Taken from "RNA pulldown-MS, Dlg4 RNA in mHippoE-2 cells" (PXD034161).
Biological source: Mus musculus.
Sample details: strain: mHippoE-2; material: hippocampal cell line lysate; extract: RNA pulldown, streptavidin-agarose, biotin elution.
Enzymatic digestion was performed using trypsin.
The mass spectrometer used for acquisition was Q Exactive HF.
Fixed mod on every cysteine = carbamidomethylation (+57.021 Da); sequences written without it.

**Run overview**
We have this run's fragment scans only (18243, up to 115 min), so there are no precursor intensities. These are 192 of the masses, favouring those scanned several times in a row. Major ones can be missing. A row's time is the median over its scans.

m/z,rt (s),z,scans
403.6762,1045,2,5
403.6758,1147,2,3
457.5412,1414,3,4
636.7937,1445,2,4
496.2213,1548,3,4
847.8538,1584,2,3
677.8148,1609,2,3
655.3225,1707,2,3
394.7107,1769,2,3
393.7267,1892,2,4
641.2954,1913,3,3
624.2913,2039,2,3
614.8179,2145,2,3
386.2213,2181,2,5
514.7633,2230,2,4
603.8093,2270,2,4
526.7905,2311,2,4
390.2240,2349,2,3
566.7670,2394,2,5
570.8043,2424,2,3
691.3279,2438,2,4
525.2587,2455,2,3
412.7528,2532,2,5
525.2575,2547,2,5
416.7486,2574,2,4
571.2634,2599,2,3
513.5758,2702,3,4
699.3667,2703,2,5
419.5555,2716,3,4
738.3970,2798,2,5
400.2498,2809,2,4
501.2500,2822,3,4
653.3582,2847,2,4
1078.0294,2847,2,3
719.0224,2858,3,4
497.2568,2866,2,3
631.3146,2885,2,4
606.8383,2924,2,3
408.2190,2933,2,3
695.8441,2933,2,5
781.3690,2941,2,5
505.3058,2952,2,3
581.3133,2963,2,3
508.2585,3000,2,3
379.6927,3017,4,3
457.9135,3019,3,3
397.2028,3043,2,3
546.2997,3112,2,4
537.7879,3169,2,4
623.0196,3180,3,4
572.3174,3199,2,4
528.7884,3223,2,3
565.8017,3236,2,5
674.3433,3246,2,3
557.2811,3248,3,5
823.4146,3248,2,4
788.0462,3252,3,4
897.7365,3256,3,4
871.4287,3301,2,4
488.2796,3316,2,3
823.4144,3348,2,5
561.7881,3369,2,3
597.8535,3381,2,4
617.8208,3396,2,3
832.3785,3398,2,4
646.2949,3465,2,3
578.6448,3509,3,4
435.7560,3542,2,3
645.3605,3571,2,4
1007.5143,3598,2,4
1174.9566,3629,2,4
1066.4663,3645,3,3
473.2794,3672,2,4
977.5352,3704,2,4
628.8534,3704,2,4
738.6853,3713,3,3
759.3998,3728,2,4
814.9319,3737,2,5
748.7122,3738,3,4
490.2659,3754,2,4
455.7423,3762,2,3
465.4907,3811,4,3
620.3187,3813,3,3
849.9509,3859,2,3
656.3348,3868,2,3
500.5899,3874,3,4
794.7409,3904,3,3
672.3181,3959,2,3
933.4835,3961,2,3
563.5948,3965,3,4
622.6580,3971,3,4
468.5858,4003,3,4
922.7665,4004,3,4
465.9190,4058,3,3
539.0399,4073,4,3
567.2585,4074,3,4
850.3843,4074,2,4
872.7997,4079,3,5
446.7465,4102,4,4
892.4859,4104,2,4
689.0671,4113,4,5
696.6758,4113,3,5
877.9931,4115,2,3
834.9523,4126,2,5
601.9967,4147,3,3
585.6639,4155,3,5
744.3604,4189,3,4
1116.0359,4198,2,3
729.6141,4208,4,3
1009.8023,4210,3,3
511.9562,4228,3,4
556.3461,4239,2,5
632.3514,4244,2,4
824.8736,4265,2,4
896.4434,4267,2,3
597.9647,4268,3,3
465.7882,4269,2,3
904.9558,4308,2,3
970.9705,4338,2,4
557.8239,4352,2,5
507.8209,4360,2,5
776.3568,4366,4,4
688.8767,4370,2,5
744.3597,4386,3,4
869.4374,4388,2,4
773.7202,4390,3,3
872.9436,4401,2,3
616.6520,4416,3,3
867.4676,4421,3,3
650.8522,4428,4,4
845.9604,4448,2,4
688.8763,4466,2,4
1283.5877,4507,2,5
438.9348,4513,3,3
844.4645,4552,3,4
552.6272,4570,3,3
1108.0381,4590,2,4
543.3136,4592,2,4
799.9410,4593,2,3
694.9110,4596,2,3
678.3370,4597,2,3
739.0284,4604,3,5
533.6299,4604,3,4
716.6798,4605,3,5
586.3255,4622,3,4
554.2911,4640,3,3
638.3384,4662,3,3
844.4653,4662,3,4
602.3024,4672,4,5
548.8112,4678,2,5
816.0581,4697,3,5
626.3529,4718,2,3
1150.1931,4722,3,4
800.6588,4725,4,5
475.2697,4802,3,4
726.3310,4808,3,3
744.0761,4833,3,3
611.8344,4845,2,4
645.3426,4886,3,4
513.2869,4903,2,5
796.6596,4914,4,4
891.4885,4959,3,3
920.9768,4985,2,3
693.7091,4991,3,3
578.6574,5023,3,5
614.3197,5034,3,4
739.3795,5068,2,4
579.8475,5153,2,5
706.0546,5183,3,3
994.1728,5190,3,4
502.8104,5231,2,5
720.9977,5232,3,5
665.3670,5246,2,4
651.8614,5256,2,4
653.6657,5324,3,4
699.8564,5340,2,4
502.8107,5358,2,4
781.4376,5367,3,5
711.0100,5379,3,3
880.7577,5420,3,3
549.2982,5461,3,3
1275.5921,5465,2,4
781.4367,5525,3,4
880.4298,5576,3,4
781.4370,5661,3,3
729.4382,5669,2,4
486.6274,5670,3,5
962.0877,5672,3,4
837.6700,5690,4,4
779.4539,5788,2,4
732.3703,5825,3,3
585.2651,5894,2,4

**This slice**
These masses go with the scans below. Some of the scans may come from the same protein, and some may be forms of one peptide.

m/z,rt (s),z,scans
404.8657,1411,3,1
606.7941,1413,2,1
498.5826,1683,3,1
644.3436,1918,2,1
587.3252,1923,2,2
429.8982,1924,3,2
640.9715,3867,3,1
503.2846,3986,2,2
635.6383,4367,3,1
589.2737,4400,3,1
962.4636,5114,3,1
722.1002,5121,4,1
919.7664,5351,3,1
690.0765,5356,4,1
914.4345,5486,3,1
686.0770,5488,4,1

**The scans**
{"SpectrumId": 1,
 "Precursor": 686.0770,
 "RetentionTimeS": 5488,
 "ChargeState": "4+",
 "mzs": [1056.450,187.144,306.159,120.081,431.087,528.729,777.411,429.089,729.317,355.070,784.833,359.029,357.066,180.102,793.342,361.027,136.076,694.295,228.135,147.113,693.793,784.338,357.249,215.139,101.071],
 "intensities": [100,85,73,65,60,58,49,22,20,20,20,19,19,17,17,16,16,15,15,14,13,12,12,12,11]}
Interpreted peaks:
306.159	y2
1056.450	y9
528.729	y9++
693.793	y12++
729.317	y13++
793.342	y14++
215.139	b2
784.338	y14-H2O++
784.833	y14-NH3++
187.144	a2
228.135	VQ internal
101.071	imm Q
694.295	y12++ isotope
Candidate: TIEDDLVSALVQAGCIPENHGTDMR
Chance of being right: 0.90

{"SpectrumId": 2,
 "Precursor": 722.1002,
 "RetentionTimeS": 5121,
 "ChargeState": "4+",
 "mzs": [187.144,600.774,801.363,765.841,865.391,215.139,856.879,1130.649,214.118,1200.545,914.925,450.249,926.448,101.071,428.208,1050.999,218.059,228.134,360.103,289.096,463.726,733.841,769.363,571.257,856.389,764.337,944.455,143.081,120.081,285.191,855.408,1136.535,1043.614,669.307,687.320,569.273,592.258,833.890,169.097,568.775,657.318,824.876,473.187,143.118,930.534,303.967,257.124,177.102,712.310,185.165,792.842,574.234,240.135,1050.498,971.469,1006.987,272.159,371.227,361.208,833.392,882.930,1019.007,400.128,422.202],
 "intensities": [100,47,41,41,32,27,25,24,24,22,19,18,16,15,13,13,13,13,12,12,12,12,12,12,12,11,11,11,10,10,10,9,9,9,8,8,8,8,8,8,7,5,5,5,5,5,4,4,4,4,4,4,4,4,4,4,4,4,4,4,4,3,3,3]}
Compared with scan 1, the neutral mass is about 144.09 Da heavier. Shared peaks include scan 1's b2. Moved by the same mass, divided by the ion's charge: that scan's y2 to 450.249 (y3 here), y9 to 1200.545 (y10 here), y9++ to 600.774 (y10++ here), y12++ to 765.841 (y13++ here), y13++ to 801.363 (y14++ here).
Interpreted peaks:
450.249	y3
1200.545	y10
600.774	y10++
657.318	y11++
765.841	y13++
801.363	y14++
865.391	y15++
914.925	y16++
971.469	y17++
1006.987	y18++
1050.498	y19++
215.139	b2
574.234	b5
687.320	b6
944.455	b9
568.775	y10-CH4SO++
592.258	y10-NH3++
733.841	y13-CH4SO++
769.363	y14-CH4SO++
792.842	y14-NH3++
833.392	y15-CH4SO++
856.389	y15-H2O++
856.879	y15-NH3++
882.930	y16-CH4SO++
669.307	b6-H2O
855.408	b8-H2O
926.448	b9-H2O
187.144	a2
218.059	GC internal
228.134	VQ internal
257.124	QAG internal
272.159	SAL internal
289.096	AGC internal
360.103	EDD internal
371.227	LVSA internal
473.187	IEDD internal
101.071	imm Q
569.273	y10-CH4SO++ isotope
Candidate: TIEDDLVSALVQAGCIPENHGTDM(+15.99)RK
Chance of being right: 0.99

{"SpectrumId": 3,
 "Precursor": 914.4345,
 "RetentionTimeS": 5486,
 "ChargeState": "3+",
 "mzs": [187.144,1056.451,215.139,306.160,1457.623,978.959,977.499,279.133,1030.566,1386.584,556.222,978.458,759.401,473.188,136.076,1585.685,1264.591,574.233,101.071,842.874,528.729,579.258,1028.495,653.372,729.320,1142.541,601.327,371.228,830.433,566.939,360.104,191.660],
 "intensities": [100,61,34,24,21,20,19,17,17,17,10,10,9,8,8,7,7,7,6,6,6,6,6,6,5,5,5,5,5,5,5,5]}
Same neutral mass as scan 1, in a different charge state and at about the same time. The peaks in common include scan 1's b2, y2, y9, y9++ and y13++.
Interpreted peaks:
306.160	y2
579.258	y5
1056.451	y9
528.729	y9++
1386.584	y12
1457.623	y13
729.320	y13++
1585.685	y14
842.874	y15++
978.458	y18++
215.139	b2
574.233	b5
556.222	b5-H2O
187.144	a2
360.104	EDD internal
371.228	LVSA internal
473.188	IEDD internal
101.071	imm Q
978.959	y18++ isotope
Candidate: TIEDDLVSALVQAGCIPENHGTDMR
Chance of being right: 0.90

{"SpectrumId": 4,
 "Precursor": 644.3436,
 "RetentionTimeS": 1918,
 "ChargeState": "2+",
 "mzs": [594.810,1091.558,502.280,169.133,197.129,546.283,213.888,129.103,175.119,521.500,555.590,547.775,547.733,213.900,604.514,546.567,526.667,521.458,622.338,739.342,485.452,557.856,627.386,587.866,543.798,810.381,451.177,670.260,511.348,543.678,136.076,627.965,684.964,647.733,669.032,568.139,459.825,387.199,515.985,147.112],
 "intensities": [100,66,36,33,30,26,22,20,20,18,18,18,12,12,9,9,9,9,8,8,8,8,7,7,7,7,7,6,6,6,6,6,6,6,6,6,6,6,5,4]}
Interpreted peaks:
175.119	y1
387.199	y3
739.342	y6
810.381	y7
1091.558	y10
546.283	y10++
594.810	y11++
197.129	b2
169.133	a2
Candidate: VPPALASHQPDR
Chance of being right: 0.99

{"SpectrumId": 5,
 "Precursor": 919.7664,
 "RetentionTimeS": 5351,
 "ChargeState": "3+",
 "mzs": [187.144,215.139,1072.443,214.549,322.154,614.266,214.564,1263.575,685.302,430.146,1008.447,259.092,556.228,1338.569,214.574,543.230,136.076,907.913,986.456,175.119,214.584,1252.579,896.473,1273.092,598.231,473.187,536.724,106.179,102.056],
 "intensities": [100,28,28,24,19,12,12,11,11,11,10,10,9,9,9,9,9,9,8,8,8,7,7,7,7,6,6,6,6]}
Compared with scan 3, this peptide measures about 16.00 Da heavier. The peaks in common include that scan's b2. Moved by the same mass, divided by the ion's charge: scan 3's y2 to 322.154, y9 to 1072.443, y9++ to 536.724, y18++ to 986.456.
Interpreted peaks:
175.119	y1
322.154	y2
1072.443	y9
536.724	y9++
986.456	y18++
215.139	b2
1008.447	y9-CH4SO
1263.575	y23-NH3++
556.228	b5-H2O
187.144	a2
473.187	IEDD internal
102.056	imm E
Candidate: TIEDDLVSALVQAGCIPENHGTDM(+15.99)R
Chance of being right: 0.60

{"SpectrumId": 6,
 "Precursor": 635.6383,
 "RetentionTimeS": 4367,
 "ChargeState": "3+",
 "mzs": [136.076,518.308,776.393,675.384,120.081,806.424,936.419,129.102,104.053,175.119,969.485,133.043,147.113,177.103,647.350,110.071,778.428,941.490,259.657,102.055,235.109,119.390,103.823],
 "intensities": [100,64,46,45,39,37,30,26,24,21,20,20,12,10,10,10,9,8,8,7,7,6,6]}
Interpreted peaks:
175.119	y1
518.308	y4
259.657	y4++
647.350	y5
776.393	y6
936.419	y7
675.384	b5
806.424	b6
969.485	b7
778.428	a6
941.490	a7
102.055	imm E
104.053	imm M
120.081	imm F
133.043	imm C(cam)
136.076	imm Y
Candidate: RYILEMYCEEPFVR
Chance of being right: 0.99

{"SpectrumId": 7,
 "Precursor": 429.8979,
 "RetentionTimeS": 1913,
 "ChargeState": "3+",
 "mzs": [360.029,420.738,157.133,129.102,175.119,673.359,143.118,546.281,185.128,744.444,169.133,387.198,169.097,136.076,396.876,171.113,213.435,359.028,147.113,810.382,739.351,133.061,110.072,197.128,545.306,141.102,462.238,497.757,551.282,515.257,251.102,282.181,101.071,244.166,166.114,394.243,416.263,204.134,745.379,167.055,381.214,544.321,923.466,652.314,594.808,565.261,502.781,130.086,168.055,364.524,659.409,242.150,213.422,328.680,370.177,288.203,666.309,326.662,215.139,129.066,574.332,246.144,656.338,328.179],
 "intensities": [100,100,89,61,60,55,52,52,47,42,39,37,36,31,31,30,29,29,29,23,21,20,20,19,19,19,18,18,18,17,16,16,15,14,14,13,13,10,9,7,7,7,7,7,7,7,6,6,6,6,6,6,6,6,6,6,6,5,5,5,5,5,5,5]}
The same neutral mass as scan 4, at another charge and at about the same time. Shared peaks include scan 4's b2, y1, y3, y6, y7, y10++ and y11++.
Interpreted peaks:
175.119	y1
387.198	y3
515.257	y4
652.314	y5
326.662	y5++
739.351	y6
370.177	y6++
810.382	y7
923.466	y8
462.238	y8++
497.757	y9++
546.281	y10++
364.524	y10+++
594.808	y11++
396.876	y11+++
197.128	b2
169.133	a2
282.181	PAL internal
101.071	imm Q
110.072	imm H
Candidate: VPPALASHQPDR
Chance of being right: 0.99

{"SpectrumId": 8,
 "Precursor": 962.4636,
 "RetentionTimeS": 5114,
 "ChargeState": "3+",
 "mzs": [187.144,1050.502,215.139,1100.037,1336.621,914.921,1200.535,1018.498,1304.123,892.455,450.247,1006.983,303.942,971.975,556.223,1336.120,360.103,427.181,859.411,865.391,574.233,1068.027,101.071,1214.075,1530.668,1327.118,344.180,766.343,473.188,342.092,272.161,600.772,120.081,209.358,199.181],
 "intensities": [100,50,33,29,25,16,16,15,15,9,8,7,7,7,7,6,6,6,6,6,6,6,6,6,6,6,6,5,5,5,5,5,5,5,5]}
Same neutral mass as scan 2, in a different charge state and at about the same time. Shared peaks include that scan's b5, y3, y10, y10++, y15++, y16++, y18++ and y19++.
Interpreted peaks:
450.247	y3
1200.535	y10
600.772	y10++
1530.668	y13
865.391	y15++
914.921	y16++
1006.983	y18++
1050.502	y19++
1100.037	y20++
1214.075	y22++
1336.120	y24++
215.139	b2
344.180	b3
574.233	b5
1018.498	y19-CH4SO++
1068.027	y20-CH4SO++
1304.123	y24-CH4SO++
1327.118	y24-H2O++
556.223	b5-H2O
187.144	a2
272.161	SAL internal
342.092	EDD-H2O internal
360.103	EDD internal
473.188	IEDD internal
101.071	imm Q
Candidate: TIEDDLVSALVQAGCIPENHGTDM(+15.99)RK
Chance of being right: 0.90

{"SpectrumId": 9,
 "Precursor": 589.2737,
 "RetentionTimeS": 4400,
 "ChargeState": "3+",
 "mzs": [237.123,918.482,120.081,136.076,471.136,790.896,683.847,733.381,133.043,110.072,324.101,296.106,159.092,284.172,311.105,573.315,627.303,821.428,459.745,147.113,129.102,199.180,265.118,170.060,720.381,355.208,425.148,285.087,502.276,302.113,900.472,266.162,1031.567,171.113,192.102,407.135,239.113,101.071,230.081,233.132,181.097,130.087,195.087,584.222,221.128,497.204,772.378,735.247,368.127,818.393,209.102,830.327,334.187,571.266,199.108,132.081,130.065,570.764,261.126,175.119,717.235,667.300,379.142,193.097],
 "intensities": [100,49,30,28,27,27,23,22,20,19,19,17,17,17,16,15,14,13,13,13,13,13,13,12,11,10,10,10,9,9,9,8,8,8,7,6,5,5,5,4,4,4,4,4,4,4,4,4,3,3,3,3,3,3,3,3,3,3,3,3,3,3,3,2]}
Interpreted peaks:
147.113	y1
284.172	y2
355.208	y3
502.276	y4
573.315	y5
720.381	y6
821.428	y7
918.482	y8
459.745	y8++
1031.567	y9
265.118	b2
425.148	b3
735.247	b5
129.102	y1-H2O
130.087	y1-NH3
266.162	y2-H2O
900.472	y8-H2O
407.135	b3-H2O
717.235	b5-H2O
830.327	b6-H2O
237.123	a2
171.113	PT-CO internal
181.097	PT-H2O internal
199.108	PT internal
209.102	AH internal
233.132	M(+15.99)L-CO internal
261.126	M(+15.99)L internal
296.106	YC-CO internal
311.105	YM(+15.99) internal
324.101	YC internal
471.136	CYM(+15.99) internal
584.222	CYM(+15.99)L internal
110.072	imm H
120.081	imm F
133.043	imm C(cam)
136.076	imm Y
Candidate: TYCYM(+15.99)LPTFAFAHK
Chance of being right: 0.99

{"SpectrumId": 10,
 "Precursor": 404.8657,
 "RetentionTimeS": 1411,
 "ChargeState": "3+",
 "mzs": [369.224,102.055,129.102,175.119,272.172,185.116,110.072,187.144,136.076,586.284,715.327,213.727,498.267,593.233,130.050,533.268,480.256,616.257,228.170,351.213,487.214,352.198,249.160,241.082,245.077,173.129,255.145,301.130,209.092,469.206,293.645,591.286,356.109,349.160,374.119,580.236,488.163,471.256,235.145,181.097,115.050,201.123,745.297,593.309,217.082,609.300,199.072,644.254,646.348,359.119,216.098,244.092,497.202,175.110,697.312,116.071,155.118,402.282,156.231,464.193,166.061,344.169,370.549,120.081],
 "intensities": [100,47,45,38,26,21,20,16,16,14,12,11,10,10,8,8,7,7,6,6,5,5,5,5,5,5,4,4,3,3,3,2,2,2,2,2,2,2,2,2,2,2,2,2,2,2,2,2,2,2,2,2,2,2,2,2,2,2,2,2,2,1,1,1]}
Interpreted peaks:
175.119	y1
272.172	y2
369.224	y3
185.116	y3++
498.267	y4
228.170	b2
471.256	b5
586.284	b6
293.645	b6++
715.327	b7
255.145	y2-NH3
351.213	y3-H2O
352.198	y3-NH3
480.256	y4-H2O
609.300	y5-H2O
697.312	b7-H2O
349.160	b7-H2O++
115.050	GG internal
217.082	ED-CO internal
244.092	GGE internal
245.077	ED internal
356.109	EDE-H2O internal
359.119	GGED internal
374.119	EDE internal
102.055	imm E
Candidate: VKGGEDEEPPR
Chance of being right: 0.95

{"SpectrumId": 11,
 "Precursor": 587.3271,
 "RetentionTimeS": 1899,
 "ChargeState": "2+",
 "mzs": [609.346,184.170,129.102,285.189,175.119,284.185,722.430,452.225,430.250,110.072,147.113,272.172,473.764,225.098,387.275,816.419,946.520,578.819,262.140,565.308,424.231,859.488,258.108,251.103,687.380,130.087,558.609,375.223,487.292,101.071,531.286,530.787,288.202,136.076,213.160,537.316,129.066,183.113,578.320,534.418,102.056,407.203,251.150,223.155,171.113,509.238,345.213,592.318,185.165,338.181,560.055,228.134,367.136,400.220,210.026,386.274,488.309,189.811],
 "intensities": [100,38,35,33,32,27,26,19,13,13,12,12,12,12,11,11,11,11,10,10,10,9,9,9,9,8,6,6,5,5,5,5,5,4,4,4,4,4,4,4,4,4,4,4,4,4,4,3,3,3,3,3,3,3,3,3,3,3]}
Interpreted peaks:
175.119	y1
288.202	y2
609.346	y5
722.430	y6
859.488	y7
430.250	y7++
946.520	y8
473.764	y8++
530.787	y9++
228.134	b2
452.225	b4
565.308	b5
592.318	y5-NH3
424.231	a4
537.316	a5
578.320	parent-H2O++
578.819	parent-NH3++
223.155	HL-CO internal
225.098	SH internal
251.150	HL internal
338.181	SHL internal
110.072	imm H
531.286	y9++ isotope
Candidate: INSHLPSHIR
Chance of being right: 0.99

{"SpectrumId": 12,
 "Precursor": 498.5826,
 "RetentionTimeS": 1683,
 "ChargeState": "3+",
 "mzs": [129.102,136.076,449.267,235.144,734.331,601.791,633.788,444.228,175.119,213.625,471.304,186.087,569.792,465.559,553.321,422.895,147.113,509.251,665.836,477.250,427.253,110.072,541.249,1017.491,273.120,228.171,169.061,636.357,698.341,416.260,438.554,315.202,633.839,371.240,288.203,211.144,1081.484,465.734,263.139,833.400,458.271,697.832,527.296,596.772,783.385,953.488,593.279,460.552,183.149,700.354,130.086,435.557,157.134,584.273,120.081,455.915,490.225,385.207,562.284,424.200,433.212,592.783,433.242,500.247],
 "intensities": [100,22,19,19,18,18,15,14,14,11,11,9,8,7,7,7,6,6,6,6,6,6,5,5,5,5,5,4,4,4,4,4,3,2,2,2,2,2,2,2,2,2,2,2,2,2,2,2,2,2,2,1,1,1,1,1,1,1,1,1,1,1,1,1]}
Interpreted peaks:
175.119	y1
288.203	y2
416.260	y3
553.321	y4
700.354	y5
424.200	y6++
1081.484	y8
541.249	y8++
633.788	y10++
697.832	y11++
465.559	y11+++
228.171	b2
636.357	y5-CH4SO
1017.491	y8-CH4SO
509.251	y8-CH4SO++
601.791	y10-CH4SO++
665.836	y11-CH4SO++
211.144	b2-NH3
477.250	parent-CH4SO+++
110.072	imm H
120.081	imm F
Candidate: VKGQSFM(+15.99)M(+15.99)HQIR
Chance of being right: 0.99

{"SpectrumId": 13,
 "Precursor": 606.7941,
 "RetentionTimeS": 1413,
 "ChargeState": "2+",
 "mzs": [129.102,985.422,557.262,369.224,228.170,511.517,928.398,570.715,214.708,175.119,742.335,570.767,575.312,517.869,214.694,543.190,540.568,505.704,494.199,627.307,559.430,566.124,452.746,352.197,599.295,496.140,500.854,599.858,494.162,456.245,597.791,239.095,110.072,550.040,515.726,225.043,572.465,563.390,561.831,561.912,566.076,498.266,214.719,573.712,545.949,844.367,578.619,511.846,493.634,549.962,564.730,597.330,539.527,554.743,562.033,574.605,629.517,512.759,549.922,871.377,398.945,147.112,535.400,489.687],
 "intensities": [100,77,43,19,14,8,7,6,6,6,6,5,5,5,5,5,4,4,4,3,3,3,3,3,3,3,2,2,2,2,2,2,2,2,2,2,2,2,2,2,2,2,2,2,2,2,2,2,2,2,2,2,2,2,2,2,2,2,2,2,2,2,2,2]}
The same neutral mass as scan 10, in a different charge state and at about the same time. Recurring here: scan 10's b2, y1, y3 and y4.
Interpreted peaks:
175.119	y1
369.224	y3
498.266	y4
627.307	y5
742.335	y6
871.377	y7
928.398	y8
985.422	y9
557.262	y10++
228.170	b2
844.367	b8
352.197	y3-NH3
597.791	parent-H2O++
Candidate: VKGGEDEEPPR
Chance of being right: 0.99

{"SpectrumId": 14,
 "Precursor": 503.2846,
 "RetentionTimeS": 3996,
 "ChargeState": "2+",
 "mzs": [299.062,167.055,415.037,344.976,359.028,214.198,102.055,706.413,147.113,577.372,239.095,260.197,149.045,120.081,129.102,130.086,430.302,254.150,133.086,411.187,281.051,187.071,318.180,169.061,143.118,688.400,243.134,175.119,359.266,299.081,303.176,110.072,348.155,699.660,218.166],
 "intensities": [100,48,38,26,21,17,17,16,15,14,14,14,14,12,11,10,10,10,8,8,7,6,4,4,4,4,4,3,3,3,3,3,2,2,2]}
Interpreted peaks:
147.113	y1
260.197	y2
359.266	y3
430.302	y4
577.372	y5
706.413	y6
187.071	b2
129.102	y1-H2O
130.086	y1-NH3
688.400	y6-H2O
169.061	b2-H2O
411.187	b4-H2O
102.055	a1
318.180	FAV internal
348.155	EFA internal
120.081	imm F
Candidate: EGLEFAVIK
Chance of being right: 0.99

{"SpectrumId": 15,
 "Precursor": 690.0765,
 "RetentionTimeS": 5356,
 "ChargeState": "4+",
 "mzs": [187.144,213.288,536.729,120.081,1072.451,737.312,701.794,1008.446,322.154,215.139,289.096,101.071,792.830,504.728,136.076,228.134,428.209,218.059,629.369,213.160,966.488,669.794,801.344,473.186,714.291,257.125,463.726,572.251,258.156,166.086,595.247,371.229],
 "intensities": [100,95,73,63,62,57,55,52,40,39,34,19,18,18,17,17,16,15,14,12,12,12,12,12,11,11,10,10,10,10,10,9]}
Against scan 3, the neutral mass is about 16.00 Da heavier. Shared peaks include that scan's b2. Shifted by that mass, divided by the ion's charge: scan 3's y2 to 322.154, y5 to 595.247, y9 to 1072.451, y9++ to 536.729, y13++ to 737.312.
Interpreted peaks:
322.154	y2
595.247	y5
1072.451	y9
536.729	y9++
701.794	y12++
737.312	y13++
801.344	y14++
215.139	b2
258.156	y2-CH4SO
714.291	y6-H2O
1008.446	y9-CH4SO
504.728	y9-CH4SO++
669.794	y12-CH4SO++
792.830	y14-NH3++
187.144	a2
213.160	LV internal
218.059	GC internal
228.134	VQ internal
257.125	QAG internal
289.096	AGC internal
371.229	LVSA internal
473.186	IEDD internal
101.071	imm Q
Candidate: TIEDDLVSALVQAGCIPENHGTDM(+15.99)R
Chance of being right: 0.90

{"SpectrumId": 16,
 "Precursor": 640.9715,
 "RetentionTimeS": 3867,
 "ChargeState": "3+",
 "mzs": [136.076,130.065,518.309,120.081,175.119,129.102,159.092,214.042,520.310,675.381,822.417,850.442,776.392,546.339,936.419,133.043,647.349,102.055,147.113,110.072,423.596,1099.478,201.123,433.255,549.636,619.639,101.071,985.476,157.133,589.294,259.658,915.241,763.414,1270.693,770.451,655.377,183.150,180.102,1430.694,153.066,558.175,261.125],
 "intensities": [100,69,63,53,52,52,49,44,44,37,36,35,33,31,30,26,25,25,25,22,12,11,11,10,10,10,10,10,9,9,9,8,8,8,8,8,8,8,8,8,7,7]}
Compared with scan 6, this peptide measures about 16.00 Da heavier. Recurring here: that scan's b5, y1, y4, y4++, y5, y6 and y7. Shifted by that mass: that scan's b6 to 822.417, b7 to 985.476.
Interpreted peaks:
175.119	y1
518.309	y4
259.658	y4++
647.349	y5
776.392	y6
936.419	y7
1099.478	y8
433.255	b3
546.339	b4
675.381	b5
822.417	b6
985.476	b7
619.639	parent-CH4SO+++
102.055	imm E
120.081	imm F
133.043	imm C(cam)
136.076	imm Y
Candidate: RYILEM(+15.99)YCEEPFVR
Chance of being right: 0.99

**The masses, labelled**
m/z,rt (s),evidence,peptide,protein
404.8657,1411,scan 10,VKGGEDEEPPR,Pus1
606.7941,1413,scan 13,VKGGEDEEPPR,Pus1
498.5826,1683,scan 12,VKGQSFM(+15.99)M(+15.99)HQIR,Pus1
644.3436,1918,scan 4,VPPALASHQPDR,Pus1
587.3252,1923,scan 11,INSHLPSHIR,Pus1
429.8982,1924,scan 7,VPPALASHQPDR,Pus1
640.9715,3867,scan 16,RYILEM(+15.99)YCEEPFVR,Pus1
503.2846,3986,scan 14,EGLEFAVIK,Pus1
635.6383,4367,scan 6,RYILEMYCEEPFVR,Pus1
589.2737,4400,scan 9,TYCYM(+15.99)LPTFAFAHK,Pus1
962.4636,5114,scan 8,TIEDDLVSALVQAGCIPENHGTDM(+15.99)RK,Pus1
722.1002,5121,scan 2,TIEDDLVSALVQAGCIPENHGTDM(+15.99)RK,Pus1
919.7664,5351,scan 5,TIEDDLVSALVQAGCIPENHGTDM(+15.99)R (uncertain),"Pus1, if the peptide is right"
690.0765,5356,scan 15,TIEDDLVSALVQAGCIPENHGTDM(+15.99)R,Pus1
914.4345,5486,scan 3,TIEDDLVSALVQAGCIPENHGTDMR,Pus1
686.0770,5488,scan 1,TIEDDLVSALVQAGCIPENHGTDMR,Pus1

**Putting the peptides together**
- Scans 1, 2, 3, 4, 6, 7, 8, 9, 10, 11, 12, 13, 14, 15 and 16: 9 peptides of Pseudouridylate synthase 1 homolog (Pus1, Q9WU56). These scans cover residues 36-47, 65-75, 107-132, 166-175, 196-209 and 257-291 of its 423 residues. Scan 5 may belong here too.